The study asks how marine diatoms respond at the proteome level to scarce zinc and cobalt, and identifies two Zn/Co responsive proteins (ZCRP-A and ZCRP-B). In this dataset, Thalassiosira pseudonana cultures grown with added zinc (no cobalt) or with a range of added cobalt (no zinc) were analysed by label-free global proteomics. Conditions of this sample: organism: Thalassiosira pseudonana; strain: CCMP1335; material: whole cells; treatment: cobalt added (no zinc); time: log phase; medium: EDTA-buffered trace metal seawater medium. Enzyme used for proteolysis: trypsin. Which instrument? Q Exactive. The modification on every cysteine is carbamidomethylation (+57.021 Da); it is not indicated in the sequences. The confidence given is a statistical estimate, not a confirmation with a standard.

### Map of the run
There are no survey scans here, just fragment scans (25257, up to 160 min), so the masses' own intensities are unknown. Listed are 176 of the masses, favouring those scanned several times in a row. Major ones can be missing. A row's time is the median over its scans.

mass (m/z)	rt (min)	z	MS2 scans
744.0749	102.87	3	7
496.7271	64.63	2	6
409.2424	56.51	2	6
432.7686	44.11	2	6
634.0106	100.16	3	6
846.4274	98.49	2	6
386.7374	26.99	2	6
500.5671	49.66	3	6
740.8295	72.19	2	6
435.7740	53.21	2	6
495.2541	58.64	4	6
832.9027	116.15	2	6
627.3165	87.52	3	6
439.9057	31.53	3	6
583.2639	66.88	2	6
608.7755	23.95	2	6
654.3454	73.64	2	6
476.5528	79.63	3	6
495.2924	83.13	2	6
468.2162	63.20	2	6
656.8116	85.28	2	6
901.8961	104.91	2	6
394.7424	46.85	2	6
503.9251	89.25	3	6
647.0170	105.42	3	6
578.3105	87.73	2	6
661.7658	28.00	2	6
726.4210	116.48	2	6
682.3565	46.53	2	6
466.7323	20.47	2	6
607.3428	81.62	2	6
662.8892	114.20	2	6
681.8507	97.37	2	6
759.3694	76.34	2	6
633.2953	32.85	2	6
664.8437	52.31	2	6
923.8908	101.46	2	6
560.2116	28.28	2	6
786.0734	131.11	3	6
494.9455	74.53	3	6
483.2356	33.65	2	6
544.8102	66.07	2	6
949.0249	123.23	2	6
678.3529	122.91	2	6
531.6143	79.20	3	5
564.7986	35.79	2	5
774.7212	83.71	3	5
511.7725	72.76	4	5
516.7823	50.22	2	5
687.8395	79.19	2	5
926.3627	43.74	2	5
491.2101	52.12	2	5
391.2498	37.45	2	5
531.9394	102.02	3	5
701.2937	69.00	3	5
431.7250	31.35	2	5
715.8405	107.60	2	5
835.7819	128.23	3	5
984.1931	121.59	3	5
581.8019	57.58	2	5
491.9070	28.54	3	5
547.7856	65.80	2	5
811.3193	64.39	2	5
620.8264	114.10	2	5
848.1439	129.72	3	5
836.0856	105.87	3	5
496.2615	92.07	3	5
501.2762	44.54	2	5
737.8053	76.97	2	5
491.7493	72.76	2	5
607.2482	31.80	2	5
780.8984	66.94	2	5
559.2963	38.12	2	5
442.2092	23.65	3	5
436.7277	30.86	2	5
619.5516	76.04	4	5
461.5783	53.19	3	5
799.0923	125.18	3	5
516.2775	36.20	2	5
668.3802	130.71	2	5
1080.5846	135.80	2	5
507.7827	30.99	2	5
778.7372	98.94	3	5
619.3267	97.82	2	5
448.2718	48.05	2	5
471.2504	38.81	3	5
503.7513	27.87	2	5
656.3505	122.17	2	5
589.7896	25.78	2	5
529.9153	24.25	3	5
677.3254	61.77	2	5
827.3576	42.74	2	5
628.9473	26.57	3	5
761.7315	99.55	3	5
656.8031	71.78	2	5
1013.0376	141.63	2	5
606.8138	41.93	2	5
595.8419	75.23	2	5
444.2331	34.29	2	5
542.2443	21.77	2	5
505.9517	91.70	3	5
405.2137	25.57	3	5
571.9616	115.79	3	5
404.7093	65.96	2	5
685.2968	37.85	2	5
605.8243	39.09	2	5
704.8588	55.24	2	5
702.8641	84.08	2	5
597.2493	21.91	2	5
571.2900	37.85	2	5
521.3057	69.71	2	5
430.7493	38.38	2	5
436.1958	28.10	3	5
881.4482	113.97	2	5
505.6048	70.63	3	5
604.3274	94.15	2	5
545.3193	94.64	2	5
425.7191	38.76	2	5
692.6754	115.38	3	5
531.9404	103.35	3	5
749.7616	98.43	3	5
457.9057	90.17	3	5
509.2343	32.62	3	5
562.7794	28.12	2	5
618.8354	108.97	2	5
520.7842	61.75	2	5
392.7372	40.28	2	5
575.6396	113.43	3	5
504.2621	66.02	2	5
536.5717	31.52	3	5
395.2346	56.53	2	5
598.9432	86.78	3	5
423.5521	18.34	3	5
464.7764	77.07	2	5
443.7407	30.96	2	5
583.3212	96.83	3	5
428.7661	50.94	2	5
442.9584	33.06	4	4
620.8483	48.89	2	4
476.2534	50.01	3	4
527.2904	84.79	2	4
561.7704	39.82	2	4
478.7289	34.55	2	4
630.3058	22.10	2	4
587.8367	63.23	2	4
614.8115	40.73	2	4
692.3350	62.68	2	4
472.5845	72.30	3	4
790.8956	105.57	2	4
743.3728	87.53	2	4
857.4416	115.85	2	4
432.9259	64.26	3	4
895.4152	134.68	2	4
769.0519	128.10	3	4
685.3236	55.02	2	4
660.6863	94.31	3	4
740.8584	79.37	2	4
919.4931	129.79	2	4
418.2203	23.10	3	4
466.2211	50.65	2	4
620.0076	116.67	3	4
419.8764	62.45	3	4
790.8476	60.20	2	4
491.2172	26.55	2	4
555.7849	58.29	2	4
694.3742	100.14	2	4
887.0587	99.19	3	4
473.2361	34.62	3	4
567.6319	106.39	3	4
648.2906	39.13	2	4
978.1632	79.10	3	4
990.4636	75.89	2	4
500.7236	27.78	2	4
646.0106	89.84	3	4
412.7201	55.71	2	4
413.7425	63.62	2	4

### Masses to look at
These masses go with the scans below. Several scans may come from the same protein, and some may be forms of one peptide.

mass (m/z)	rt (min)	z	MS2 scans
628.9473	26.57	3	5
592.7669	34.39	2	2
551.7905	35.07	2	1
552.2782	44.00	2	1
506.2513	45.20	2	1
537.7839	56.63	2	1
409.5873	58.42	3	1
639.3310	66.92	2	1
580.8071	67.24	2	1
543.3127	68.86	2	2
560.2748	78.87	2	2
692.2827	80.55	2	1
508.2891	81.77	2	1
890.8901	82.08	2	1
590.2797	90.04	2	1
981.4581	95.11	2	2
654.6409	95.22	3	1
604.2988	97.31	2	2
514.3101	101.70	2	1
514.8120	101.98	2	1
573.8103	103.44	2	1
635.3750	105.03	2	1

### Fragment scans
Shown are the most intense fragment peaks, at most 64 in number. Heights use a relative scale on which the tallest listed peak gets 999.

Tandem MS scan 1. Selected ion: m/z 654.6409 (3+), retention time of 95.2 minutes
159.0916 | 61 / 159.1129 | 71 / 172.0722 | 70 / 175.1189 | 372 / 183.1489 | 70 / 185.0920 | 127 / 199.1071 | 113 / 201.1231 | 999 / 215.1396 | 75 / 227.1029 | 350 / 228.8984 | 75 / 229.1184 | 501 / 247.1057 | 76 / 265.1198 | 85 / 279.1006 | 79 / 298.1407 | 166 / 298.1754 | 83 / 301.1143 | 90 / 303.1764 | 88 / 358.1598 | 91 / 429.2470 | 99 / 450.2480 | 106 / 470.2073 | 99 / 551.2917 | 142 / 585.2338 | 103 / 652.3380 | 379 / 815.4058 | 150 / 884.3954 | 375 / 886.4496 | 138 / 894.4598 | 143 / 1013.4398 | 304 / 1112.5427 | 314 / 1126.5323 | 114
Ions assigned: 175.12 -> y(1), 199.11 -> int TP, 201.12 -> a(2), 215.14 -> int IT, 227.10 -> int PE, 229.12 -> b(2), 247.11 -> int YT-H2O, 265.12 -> int YT, 298.14 -> int PEA, 303.18 -> y(2), 358.16 -> b(3), 450.25 -> y(3), 551.29 -> y(4), 652.34 -> y(5), 815.41 -> y(6), 886.45 -> y(7), 1112.54 -> y(9)
Proposed sequence: DLEYDITPEAYTTFQR
Confidence: very strong, 99%
From: AAA+ ATPase domain-containing protein (THAPSDRAFT_270323, B8C163, Thalassiosira pseudonana)

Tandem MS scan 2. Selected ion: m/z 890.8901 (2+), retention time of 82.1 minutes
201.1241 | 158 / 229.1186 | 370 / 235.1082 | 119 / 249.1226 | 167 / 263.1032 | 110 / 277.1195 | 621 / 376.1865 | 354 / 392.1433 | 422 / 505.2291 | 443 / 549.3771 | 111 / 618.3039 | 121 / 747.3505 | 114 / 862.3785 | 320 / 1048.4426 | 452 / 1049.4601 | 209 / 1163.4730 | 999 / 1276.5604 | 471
Ions assigned: 201.12 -> a(2), 229.12 -> b(2), 235.11 -> int DF-CO, 249.12 -> int FE-CO, 263.10 -> int DF, 277.12 -> int FE, 376.19 -> b(3), 392.14 -> int DFE, 505.23 -> b(4), 747.35 -> y(6), 862.38 -> y(7), 1048.44 -> y(9), 1163.47 -> b(10), 1276.56 -> y(11)
Proposed sequence: IDFEIDGEDEENDLK
Confidence: very strong, 99%
From: Uncharacterized protein (THAPSDRAFT_4516, B8BZH8, Thalassiosira pseudonana)

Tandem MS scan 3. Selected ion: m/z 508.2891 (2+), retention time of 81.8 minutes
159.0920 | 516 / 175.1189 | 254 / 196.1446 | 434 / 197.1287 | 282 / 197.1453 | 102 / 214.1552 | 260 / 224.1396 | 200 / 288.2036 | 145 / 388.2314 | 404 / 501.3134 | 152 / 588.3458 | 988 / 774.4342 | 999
Ions assigned: 159.09 -> Imm-W, 175.12 -> y(1), 214.16 -> a(2), 224.14 -> b(2)-H2O, 388.23 -> y(3), 501.31 -> y(4), 588.35 -> y(5), 774.43 -> y(6)
Proposed sequence: QLWSLVNR
Confidence: very strong, 99%
From: Uncharacterized protein (THAPSDRAFT_2328, B8BU19, Thalassiosira pseudonana)

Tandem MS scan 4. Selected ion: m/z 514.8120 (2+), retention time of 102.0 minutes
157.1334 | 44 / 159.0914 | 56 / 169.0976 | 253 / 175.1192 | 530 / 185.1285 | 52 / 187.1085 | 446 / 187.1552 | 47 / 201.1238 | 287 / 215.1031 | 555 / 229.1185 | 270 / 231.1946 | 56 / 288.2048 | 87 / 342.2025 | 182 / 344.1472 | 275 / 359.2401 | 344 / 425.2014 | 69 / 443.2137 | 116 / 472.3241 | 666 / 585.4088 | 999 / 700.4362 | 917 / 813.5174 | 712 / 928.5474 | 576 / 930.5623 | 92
Ions assigned: 157.13 -> int LA-CO, 175.12 -> y(1), 185.13 -> int LA, 187.11 -> a(2), 201.12 -> int DL-CO, 215.10 -> b(2), 229.12 -> int DL, 288.20 -> y(2), 342.20 -> int LDI, 344.15 -> int DLD, 359.24 -> y(3), 425.20 -> b(4)-H2O, 443.21 -> b(4), 472.32 -> y(4), 585.41 -> y(5), 700.44 -> y(6), 813.52 -> y(7), 928.55 -> y(8)
Proposed sequence: VDLDILAIR via the M+1 peak
Confidence: very strong, 99%
From: Uncharacterized protein (THAPSDRAFT_2328, B8BU19, Thalassiosira pseudonana)

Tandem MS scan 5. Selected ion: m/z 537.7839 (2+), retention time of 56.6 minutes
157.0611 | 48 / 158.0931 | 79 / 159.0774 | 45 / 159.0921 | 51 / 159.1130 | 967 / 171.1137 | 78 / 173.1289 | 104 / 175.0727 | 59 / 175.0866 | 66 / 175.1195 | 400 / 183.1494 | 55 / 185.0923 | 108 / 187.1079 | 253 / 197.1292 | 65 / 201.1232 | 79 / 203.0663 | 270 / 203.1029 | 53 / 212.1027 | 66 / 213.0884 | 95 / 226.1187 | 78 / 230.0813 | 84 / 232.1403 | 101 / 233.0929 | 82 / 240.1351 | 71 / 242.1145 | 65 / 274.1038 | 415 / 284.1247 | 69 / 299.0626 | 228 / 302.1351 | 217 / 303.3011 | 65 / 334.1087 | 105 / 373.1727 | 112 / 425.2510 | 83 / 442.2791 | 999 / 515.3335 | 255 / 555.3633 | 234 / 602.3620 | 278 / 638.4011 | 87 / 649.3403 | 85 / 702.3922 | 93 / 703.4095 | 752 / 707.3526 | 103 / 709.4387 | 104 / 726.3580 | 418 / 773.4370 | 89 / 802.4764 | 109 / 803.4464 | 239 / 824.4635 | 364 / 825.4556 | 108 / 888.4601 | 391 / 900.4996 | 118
Ions assigned: 158.09 -> y(1)-NH3, 159.11 -> a(2), 175.12 -> y(1), 187.11 -> b(2), 284.12 -> b(3)-H2O, 302.14 -> b(3), 373.17 -> b(4), 702.39 -> y(6), 773.44 -> y(7), 888.46 -> y(8)
Proposed sequence: SVDAVSRANR
Confidence: very weak, 30%
From: Uncharacterized protein (THAPS_23587, B5YNP1, Thalassiosira pseudonana), if the peptide is right

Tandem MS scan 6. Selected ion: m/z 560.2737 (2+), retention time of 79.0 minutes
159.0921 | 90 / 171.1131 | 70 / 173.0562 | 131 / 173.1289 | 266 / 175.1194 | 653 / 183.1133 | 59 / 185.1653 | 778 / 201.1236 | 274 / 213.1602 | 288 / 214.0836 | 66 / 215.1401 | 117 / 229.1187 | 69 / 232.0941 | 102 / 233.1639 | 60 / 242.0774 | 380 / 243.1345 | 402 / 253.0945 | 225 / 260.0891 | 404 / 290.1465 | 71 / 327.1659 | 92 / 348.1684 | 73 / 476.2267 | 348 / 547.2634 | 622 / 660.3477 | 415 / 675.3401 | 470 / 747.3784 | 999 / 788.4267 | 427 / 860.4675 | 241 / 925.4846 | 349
Ions assigned: 159.09 -> Imm-W, 173.06 -> b(2), 173.13 -> int SL-CO, 175.12 -> y(1), 183.11 -> int SL-H2O, 201.12 -> int SL, 232.09 -> a(3), 242.08 -> b(3)-H2O, 260.09 -> b(3), 290.15 -> y(2), 476.23 -> y(3), 547.26 -> y(4), 660.35 -> y(5), 747.38 -> y(6), 860.47 -> y(7)
Proposed sequence: DGSLSLAWDR
Confidence: very strong, 99%
From: Uncharacterized protein (THAPSDRAFT_4516, B8BZH8, Thalassiosira pseudonana)

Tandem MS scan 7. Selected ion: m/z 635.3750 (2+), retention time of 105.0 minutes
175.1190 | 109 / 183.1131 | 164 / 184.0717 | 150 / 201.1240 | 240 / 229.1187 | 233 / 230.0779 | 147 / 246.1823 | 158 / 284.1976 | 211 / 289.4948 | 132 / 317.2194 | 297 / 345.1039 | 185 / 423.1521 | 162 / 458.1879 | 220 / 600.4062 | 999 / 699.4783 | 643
Ions assigned: 201.12 -> a(2), 229.12 -> b(2), 230.08 -> int DN, 246.18 -> y(2), 284.20 -> int GLL, 317.22 -> y(3), 345.10 -> int DND, 458.19 -> b(4), 600.41 -> y(6), 699.48 -> y(7)
Proposed sequence: LDNDLVGLLAVK
Confidence: very strong, 99%
From: AAA+ ATPase domain-containing protein (THAPSDRAFT_270323, B8C163, Thalassiosira pseudonana)

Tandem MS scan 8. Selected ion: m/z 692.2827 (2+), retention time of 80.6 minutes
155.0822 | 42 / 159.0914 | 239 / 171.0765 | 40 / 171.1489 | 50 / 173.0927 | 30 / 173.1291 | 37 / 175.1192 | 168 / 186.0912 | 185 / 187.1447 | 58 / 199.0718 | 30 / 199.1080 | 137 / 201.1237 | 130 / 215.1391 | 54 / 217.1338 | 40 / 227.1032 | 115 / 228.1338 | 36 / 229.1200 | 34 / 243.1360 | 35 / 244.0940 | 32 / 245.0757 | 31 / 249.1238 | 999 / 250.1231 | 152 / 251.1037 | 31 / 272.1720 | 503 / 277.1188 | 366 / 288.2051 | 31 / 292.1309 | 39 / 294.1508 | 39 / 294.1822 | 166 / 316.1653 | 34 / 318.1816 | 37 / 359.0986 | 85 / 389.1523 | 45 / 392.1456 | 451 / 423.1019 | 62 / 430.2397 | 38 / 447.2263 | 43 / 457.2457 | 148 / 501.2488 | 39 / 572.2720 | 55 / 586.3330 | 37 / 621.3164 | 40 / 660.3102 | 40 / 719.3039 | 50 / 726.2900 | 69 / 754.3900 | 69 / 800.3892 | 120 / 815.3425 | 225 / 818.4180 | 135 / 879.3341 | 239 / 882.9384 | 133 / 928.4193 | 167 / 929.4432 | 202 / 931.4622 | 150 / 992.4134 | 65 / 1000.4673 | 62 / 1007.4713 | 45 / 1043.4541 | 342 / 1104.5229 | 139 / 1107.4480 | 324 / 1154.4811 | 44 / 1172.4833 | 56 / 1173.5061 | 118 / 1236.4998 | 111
Ions assigned: 249.12 -> a(2), 277.12 -> b(2), 294.18 -> y(2), 389.15 -> int DLC, 392.15 -> b(3), 423.10 -> int CM[+15.9949]D, 457.25 -> y(3), 572.27 -> y(4), 719.30 -> y(5), 815.34 -> y(6)-CH4SO, 879.33 -> y(6), 928.42 -> y(7)-CH4SO, 992.41 -> y(7), 1043.45 -> y(8)-CH4SO, 1107.45 -> y(8), 1236.50 -> y(9)
Proposed sequence: FEDLCM[+15.9949]DYFK
Confidence: very strong, 99%
From: Heat shock protein 70 (hsp70, B8C635, Thalassiosira pseudonana)

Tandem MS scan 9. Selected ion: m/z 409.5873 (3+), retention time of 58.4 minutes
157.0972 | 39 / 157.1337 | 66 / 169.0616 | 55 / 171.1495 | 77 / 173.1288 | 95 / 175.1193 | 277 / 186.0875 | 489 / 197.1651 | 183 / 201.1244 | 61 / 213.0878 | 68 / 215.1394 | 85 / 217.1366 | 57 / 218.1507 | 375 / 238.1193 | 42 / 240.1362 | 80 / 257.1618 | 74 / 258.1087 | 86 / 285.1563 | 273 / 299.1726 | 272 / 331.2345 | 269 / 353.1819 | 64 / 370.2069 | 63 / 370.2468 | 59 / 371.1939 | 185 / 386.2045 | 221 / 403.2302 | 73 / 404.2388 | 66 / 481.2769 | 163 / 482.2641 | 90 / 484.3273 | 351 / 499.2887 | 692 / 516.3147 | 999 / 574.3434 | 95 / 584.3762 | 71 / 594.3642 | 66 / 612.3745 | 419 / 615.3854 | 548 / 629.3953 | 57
Ions assigned: 157.10 -> int VG, 186.09 -> int GQ, 201.12 -> y(2)-NH3, 218.15 -> y(2), 240.14 -> b(2)-NH3, 257.16 -> b(2), 258.11 -> int QE, 285.16 -> int VGQ, 299.17 -> int GQL, 331.23 -> y(3), 353.18 -> int QEL-H2O, 370.21 -> int GQLA, 371.19 -> int QEL, 386.20 -> b(3), 481.28 -> b(4)-H2O, 482.26 -> b(4)-NH3, 499.29 -> b(4), 516.31 -> y(5), 584.38 -> a(5), 594.36 -> b(5)-H2O, 612.37 -> b(5), 615.39 -> y(6)
Proposed sequence: KQELLVGQLAK
Confidence: moderate, 70%
Not ruled out: KQELLVGQIAK - very weak, 30%
From: Chaperone protein dnaK (dnaK, A0T0X1, Thalassiosira pseudonana)

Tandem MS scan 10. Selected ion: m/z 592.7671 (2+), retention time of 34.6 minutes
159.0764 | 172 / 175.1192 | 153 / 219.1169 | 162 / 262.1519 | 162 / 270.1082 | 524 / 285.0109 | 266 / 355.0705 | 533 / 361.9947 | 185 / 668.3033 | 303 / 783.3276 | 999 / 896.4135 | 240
Ions assigned: 159.08 -> b(2), 175.12 -> y(1), 262.15 -> y(2), 270.11 -> b(3)-H2O, 668.30 -> y(5), 783.33 -> y(6), 896.41 -> y(7)
Proposed sequence: ASEIDNYESR via the M+1 peak
Confidence: very strong, 99%
From: Uncharacterized protein (THAPSDRAFT_3038, B8BW25, Thalassiosira pseudonana)

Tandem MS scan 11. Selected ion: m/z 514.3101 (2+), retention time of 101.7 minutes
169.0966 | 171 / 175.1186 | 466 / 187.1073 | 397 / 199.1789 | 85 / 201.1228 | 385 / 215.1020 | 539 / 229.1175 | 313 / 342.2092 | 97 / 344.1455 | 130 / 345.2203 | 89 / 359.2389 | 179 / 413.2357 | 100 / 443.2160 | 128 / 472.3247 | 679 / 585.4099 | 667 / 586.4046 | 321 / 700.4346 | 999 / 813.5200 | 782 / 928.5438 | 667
Ions assigned: 175.12 -> y(1), 187.11 -> a(2), 201.12 -> int DL-CO, 215.10 -> b(2), 229.12 -> int DL, 342.21 -> y(3)-NH3, 344.15 -> int DLD, 359.24 -> y(3), 413.24 -> int DILA, 443.22 -> b(4), 472.32 -> y(4), 585.41 -> y(5), 700.43 -> y(6), 813.52 -> y(7), 928.54 -> y(8)
Proposed sequence: VDLDILAIR
Confidence: very strong, 99%
From: Uncharacterized protein (THAPSDRAFT_2328, B8BU19, Thalassiosira pseudonana)

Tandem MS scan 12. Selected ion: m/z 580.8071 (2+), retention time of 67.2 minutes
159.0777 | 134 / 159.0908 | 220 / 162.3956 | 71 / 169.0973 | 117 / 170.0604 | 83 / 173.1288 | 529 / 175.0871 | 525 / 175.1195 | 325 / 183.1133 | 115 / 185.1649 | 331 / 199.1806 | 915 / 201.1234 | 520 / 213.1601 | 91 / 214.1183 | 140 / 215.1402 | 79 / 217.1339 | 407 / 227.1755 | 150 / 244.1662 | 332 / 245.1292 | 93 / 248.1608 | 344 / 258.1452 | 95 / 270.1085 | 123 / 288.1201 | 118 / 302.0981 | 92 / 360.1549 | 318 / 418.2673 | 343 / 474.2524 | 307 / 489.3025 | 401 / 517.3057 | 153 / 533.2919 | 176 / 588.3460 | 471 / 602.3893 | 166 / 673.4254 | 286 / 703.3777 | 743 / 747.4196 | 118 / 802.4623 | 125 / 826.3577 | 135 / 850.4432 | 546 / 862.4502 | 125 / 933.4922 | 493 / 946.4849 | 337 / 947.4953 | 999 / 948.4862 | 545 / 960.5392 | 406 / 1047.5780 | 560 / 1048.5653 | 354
Ions assigned: 175.12 -> y(1), 214.12 -> b(2), 270.11 -> int DAT-H2O, 288.12 -> int DAT, 360.15 -> int PFD, 474.25 -> y(8)++, 517.31 -> y(4), 588.35 -> y(5), 703.38 -> y(6), 850.44 -> y(7), 947.50 -> y(8)
Proposed sequence: VNPFDATIQR
Confidence: very strong, 99%
From: Uncharacterized protein (THAPSDRAFT_23044, B8C5F3, Thalassiosira pseudonana)

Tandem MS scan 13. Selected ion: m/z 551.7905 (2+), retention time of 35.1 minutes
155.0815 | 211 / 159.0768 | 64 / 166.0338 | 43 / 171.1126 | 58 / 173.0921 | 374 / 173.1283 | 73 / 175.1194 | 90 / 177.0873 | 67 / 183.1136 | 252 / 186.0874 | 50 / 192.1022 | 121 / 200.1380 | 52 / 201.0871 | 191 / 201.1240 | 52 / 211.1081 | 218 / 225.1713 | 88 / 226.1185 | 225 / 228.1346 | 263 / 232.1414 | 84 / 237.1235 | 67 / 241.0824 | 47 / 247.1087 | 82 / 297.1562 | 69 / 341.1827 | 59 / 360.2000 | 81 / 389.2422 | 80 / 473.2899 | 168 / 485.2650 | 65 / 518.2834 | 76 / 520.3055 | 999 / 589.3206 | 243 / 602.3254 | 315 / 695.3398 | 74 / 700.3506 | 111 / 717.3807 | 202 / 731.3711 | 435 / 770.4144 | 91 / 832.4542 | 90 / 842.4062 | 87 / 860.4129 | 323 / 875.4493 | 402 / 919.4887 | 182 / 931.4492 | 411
Ions assigned: 200.14 -> a(2), 211.11 -> b(2)-NH3, 228.13 -> b(2), 297.16 -> b(3)-H2O, 389.24 -> y(3), 518.28 -> y(4), 589.32 -> y(5), 700.35 -> y(6)-NH3, 717.38 -> y(6), 875.45 -> y(8)
Proposed sequence: LNSAQAELEK
Confidence: very strong, 99%
From: DUF2061 domain-containing protein (THAPSDRAFT_6483, B8C4G0, Thalassiosira pseudonana)

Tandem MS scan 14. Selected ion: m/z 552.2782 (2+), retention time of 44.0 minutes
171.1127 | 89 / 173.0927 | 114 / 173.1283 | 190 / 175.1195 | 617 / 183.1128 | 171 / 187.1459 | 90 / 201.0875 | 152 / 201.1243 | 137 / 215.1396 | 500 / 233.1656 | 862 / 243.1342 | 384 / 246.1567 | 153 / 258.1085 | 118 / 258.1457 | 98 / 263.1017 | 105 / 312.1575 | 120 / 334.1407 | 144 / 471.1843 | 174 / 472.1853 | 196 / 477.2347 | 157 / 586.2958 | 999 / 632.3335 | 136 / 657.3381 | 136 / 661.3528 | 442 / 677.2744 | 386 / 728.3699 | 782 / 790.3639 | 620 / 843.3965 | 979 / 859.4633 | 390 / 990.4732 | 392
Ions assigned: 173.09 -> int EA-CO, 175.12 -> y(1), 201.09 -> int EA, 233.17 -> a(2), 246.16 -> y(2), 258.11 -> int DAA, 263.10 -> int FD, 334.14 -> int FDA, 586.30 -> y(5), 657.34 -> y(6), 728.37 -> y(7), 843.40 -> y(8), 990.47 -> y(9)
Proposed sequence: IFDAAPNEAR
Confidence: very strong, 99%
From: Serine/threonine-protein phosphatase (THAPSDRAFT_26473, B8CFV6, Thalassiosira pseudonana)

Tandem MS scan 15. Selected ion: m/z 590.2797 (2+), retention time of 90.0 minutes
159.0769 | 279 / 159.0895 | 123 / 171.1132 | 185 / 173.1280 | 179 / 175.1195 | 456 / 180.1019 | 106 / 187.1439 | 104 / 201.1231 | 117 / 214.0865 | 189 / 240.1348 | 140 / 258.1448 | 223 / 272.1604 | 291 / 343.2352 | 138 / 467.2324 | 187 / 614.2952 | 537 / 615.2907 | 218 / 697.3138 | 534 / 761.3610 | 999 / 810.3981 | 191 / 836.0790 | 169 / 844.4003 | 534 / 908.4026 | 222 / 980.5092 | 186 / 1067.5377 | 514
Ions assigned: 159.08 -> b(2), 171.11 -> int GL, 175.12 -> y(1), 272.16 -> b(3), 467.23 -> y(3), 614.30 -> y(4), 761.36 -> y(5), 844.40 -> y(6)-CH4SO, 908.40 -> y(6)
Proposed sequence: TGLM[+15.9949]FFYER
Confidence: very strong, 99%
From: DUF2061 domain-containing protein (THAPSDRAFT_6483, B8C4G0, Thalassiosira pseudonana)

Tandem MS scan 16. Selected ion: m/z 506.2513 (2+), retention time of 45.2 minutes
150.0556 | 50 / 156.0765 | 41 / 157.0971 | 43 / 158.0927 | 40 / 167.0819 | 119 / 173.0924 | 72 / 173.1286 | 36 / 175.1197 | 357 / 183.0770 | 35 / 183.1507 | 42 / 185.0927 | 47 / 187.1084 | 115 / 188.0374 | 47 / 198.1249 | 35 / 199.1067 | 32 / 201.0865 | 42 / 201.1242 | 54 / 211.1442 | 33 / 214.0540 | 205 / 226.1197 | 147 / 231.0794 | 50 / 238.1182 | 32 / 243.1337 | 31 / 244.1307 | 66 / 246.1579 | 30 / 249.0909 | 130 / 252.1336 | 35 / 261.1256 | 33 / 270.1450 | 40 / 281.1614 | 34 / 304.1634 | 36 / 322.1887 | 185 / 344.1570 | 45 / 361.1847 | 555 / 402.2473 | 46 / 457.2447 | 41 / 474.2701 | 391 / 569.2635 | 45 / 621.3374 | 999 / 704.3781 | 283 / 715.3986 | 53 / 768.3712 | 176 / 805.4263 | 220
Ions assigned: 158.09 -> y(1)-NH3, 173.09 -> int AT, 175.12 -> y(1), 226.12 -> b(3)-H2O, 231.08 -> int TM[+15.9949]-H2O, 244.13 -> b(3), 249.09 -> int TM[+15.9949], 304.16 -> y(2), 344.16 -> y(3)-NH3, 361.18 -> y(3), 457.24 -> y(4)-NH3, 474.27 -> y(4), 621.34 -> y(5), 704.38 -> y(6)-CH4SO, 768.37 -> y(6), 805.43 -> y(7)-CH4SO
Proposed sequence: AATM[+15.9949]FIGER
Confidence: very strong, 99%
From: DUF2061 domain-containing protein (THAPSDRAFT_6483, B8C4G0, Thalassiosira pseudonana)

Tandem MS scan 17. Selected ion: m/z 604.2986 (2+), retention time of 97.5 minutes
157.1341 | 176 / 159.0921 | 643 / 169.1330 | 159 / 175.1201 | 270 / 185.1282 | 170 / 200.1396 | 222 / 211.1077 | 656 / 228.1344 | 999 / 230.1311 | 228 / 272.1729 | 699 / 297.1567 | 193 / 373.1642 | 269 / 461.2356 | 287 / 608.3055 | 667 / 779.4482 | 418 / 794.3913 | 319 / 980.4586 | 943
Ions assigned: 159.09 -> Imm-W, 200.14 -> a(2), 211.11 -> b(2)-NH3, 228.13 -> b(2), 373.16 -> int WW, 461.24 -> y(5), 608.31 -> y(6), 794.39 -> y(7), 980.46 -> y(8)
Proposed sequence: VQWWFGDAAK
Confidence: strong, 90%
From: Spermidine synthase (THAPSDRAFT_21371, B8BUZ5, Thalassiosira pseudonana)

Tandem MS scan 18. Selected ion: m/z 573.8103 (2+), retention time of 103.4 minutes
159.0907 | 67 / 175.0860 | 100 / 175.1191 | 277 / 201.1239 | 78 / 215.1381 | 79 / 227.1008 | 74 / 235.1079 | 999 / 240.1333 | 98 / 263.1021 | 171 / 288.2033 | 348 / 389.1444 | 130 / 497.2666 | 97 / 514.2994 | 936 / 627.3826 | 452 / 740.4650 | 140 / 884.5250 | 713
Ions assigned: 175.12 -> y(1), 201.12 -> int SL, 227.10 -> int PE, 235.11 -> a(2), 263.10 -> b(2), 288.20 -> y(2), 389.14 -> b(4)-H2O, 514.30 -> y(4), 627.38 -> y(5), 740.47 -> y(6), 884.53 -> y(8)
Proposed sequence: DFGSLIPEIR
Confidence: very strong, 99%
From: C2 domain-containing protein (THAPSDRAFT_24376, B8LC78, Thalassiosira pseudonana)

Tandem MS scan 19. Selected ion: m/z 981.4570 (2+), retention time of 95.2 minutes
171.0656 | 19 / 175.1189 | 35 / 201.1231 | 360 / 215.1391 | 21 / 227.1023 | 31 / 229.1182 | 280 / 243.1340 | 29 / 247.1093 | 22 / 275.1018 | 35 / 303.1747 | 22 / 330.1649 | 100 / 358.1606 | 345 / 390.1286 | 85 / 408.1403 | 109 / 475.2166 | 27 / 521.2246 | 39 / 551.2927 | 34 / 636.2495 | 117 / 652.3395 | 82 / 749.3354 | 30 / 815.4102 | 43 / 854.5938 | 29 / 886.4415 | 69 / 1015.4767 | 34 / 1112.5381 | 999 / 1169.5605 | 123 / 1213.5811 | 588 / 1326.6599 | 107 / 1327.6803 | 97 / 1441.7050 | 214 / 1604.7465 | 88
The same neutral mass as scan 1, at another charge and at about the same time. The peaks in common include scan 1's b(3), y(1), y(2), y(4), y(5), y(6), y(7) and y(9).
Ions assigned: 175.12 -> y(1), 201.12 -> a(2), 215.14 -> int IT, 227.10 -> int PE, 229.12 -> b(2), 243.13 -> int LE, 303.17 -> y(2), 330.16 -> a(3), 358.16 -> b(3), 390.13 -> int EYD-H2O, 408.14 -> int EYD, 521.22 -> b(4), 551.29 -> y(4), 636.25 -> b(5), 652.34 -> y(5), 749.34 -> b(6), 815.41 -> y(6), 886.44 -> y(7), 1015.48 -> y(8), 1112.54 -> y(9), 1213.58 -> y(10), 1326.66 -> y(11), 1441.71 -> y(12), 1604.75 -> y(13)
Proposed sequence: DLEYDITPEAYTTFQR
Confidence: very strong, 99%
From: AAA+ ATPase domain-containing protein (THAPSDRAFT_270323, B8C163, Thalassiosira pseudonana)

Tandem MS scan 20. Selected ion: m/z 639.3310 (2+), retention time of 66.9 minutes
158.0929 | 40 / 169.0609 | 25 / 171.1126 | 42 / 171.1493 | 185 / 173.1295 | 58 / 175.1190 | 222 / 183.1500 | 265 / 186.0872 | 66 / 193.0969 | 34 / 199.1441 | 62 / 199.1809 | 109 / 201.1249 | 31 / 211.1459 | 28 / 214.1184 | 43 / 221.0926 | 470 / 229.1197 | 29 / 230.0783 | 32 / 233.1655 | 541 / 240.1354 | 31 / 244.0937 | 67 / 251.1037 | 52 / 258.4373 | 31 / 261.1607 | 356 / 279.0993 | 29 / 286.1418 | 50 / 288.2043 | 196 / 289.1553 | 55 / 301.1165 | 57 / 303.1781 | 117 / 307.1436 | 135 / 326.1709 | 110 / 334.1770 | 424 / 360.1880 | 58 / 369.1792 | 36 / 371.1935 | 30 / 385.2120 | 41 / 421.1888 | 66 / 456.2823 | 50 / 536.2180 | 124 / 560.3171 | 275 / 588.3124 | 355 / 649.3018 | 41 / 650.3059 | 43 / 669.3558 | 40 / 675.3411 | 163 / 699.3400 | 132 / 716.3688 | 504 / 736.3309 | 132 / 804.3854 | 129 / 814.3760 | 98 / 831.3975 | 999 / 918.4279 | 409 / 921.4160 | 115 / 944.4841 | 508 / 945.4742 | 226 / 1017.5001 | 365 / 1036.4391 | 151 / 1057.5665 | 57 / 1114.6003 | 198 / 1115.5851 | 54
Ions assigned: 158.09 -> y(1)-NH3, 171.11 -> int GL, 175.12 -> y(1), 186.09 -> int QG, 193.10 -> a(2), 201.12 -> int ID-CO, 221.09 -> b(2), 229.12 -> int ID, 244.09 -> int DQ, 286.14 -> y(5)-NH3++, 288.20 -> y(2), 301.12 -> int DQG, 334.18 -> b(3), 588.31 -> y(5), 699.34 -> y(6)-NH3, 716.37 -> y(6), 814.38 -> y(7)-NH3, 831.40 -> y(7), 944.48 -> y(8), 1057.57 -> y(9), 1114.60 -> y(10)
Proposed sequence: YGLIDQGNELR
Confidence: strong, 90%
From: Signal peptidase complex subunit 3 (THAPSDRAFT_9852, B8CCG8, Thalassiosira pseudonana)
Likely interfering peptide: VVDGIGQPIDGGASLDNCK (3+, m/z 638.98): 199.14 -> b(2), 307.14 -> y(2), 371.19 -> b(4), 421.19 -> y(3), 536.22 -> y(4), 649.30 -> y(5), 669.36 -> b(7), 736.33 -> y(6), 921.42 -> y(9), 1036.44 -> y(10)

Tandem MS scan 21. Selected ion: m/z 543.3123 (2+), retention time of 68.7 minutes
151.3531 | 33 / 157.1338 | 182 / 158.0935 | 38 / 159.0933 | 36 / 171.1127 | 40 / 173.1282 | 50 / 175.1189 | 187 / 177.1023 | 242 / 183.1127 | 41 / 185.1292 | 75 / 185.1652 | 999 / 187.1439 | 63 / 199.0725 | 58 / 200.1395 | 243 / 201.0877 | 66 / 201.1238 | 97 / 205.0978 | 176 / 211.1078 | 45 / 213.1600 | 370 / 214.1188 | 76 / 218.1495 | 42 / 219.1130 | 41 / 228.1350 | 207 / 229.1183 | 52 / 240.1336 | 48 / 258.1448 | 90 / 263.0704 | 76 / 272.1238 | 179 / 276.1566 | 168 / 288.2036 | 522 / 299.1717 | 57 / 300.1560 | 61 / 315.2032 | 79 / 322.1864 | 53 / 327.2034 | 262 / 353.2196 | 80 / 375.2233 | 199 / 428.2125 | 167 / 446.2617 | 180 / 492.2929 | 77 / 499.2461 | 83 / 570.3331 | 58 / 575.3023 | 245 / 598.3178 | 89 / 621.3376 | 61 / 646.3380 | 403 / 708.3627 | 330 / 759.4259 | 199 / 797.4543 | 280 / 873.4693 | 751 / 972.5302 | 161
Ions assigned: 157.13 -> int LA-CO, 171.11 -> int AV, 185.13 -> int LA, 185.17 -> a(2), 200.14 -> int NL-CO, 201.09 -> int AE, 201.12 -> int VE-CO, 211.11 -> int VE-H2O, 213.16 -> b(2), 214.12 -> int VN, 228.14 -> int NL, 229.12 -> int VE, 258.14 -> y(2)-H2O, 272.12 -> int AEA, 276.16 -> y(2), 299.17 -> int NLA, 300.16 -> int EAV, 327.20 -> b(3), 375.22 -> y(3), 428.21 -> int NLAE, 446.26 -> y(4), 575.30 -> y(5), 646.34 -> y(6), 759.43 -> y(7), 873.47 -> y(8), 972.53 -> y(9)
Proposed sequence: IVNLAEAVEK
Confidence: very strong, 99%
From: Spermidine synthase (THAPSDRAFT_21371, B8BUZ5, Thalassiosira pseudonana)

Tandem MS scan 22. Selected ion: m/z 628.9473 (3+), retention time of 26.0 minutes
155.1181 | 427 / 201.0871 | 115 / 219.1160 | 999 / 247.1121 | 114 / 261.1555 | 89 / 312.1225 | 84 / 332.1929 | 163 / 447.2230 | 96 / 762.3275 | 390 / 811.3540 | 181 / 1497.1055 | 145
Ions assigned: 201.09 -> int EA, 219.12 -> a(2), 247.11 -> b(2), 261.16 -> y(2), 332.19 -> y(3), 447.22 -> y(4), 762.33 -> y(7), 811.35 -> y(14)-NH3++
Proposed sequence: M[+15.9949]VQEAEQYKAEDDANK
Confidence: strong, 90%
From: Heat shock protein 70 (hsp70, B8C635, Thalassiosira pseudonana)

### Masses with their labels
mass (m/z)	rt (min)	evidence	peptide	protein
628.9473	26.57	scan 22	M[+15.9949]VQEAEQYKAEDDANK	hsp70
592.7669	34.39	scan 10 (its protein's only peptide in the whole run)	ASEIDNYESR via the M+1 peak	Uncharacterized protein (B8BW25) (rests on one peptide)
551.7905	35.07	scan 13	LNSAQAELEK	DUF2061 domain-containing protein (B8C4G0)
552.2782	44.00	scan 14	IFDAAPNEAR	Serine/threonine-protein phosphatase (B8CFV6)
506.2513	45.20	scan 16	AATM[+15.9949]FIGER	DUF2061 domain-containing protein (B8C4G0)
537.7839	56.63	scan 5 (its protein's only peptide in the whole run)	SVDAVSRANR (only a guess)	Uncharacterized protein (B5YNP1), if the peptide is right (rests on one peptide)
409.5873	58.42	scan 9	KQELLVGQLAK (I or L uncertain)	dnaK
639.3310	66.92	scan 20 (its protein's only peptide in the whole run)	YGLIDQGNELR	Signal peptidase complex subunit 3 (B8CCG8) (rests on one peptide)
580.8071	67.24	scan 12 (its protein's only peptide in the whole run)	VNPFDATIQR	Uncharacterized protein (B8C5F3) (rests on one peptide)
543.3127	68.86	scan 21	IVNLAEAVEK	Spermidine synthase (B8BUZ5)
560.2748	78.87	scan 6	DGSLSLAWDR	Uncharacterized protein (B8BZH8)
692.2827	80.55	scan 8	FEDLCM[+15.9949]DYFK	hsp70
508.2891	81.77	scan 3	QLWSLVNR	Uncharacterized protein (B8BU19)
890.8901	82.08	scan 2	IDFEIDGEDEENDLK	Uncharacterized protein (B8BZH8)
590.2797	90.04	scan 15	TGLM[+15.9949]FFYER	DUF2061 domain-containing protein (B8C4G0)
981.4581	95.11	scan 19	DLEYDITPEAYTTFQR	AAA+ ATPase domain-containing protein (B8C163)
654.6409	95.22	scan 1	DLEYDITPEAYTTFQR	AAA+ ATPase domain-containing protein (B8C163)
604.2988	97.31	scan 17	VQWWFGDAAK	Spermidine synthase (B8BUZ5)
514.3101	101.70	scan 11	VDLDILAIR	Uncharacterized protein (B8BU19)
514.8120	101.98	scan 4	VDLDILAIR via the M+1 peak	Uncharacterized protein (B8BU19)
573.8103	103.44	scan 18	DFGSLIPEIR	C2 domain-containing protein (B8LC78)
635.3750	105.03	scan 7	LDNDLVGLLAVK	AAA+ ATPase domain-containing protein (B8C163)

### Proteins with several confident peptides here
- Scans 1, 7 and 19: 2 peptides of AAA+ ATPase domain-containing protein (THAPSDRAFT_270323, B8C163, Thalassiosira pseudonana). These scans cover residues 129-140 and 319-334 of its 411 residues.
- Scans 2 and 6: 2 peptides of Uncharacterized protein (THAPSDRAFT_4516, B8BZH8, Thalassiosira pseudonana). These scans cover residues 151-165 and 259-268 of its 321 residues.
- Scans 3, 4 and 11: 2 peptides of Uncharacterized protein (THAPSDRAFT_2328, B8BU19, Thalassiosira pseudonana). These scans cover residues 257-264 and 371-379 of its 731 residues.
- Scans 8 and 22: 2 peptides of Heat shock protein 70 (hsp70, B8C635, Thalassiosira pseudonana). These scans cover residues 304-313 and 521-536 of its 653 residues.
- Scans 13, 15 and 16: 3 peptides of DUF2061 domain-containing protein (THAPSDRAFT_6483, B8C4G0, Thalassiosira pseudonana). These scans cover residues 809-818, 889-897 and 957-965 of its 982 residues.
- Scans 17 and 21: 2 peptides of Spermidine synthase (THAPSDRAFT_21371, B8BUZ5, Thalassiosira pseudonana). These scans cover residues 214-223 and 724-733 of its 970 residues.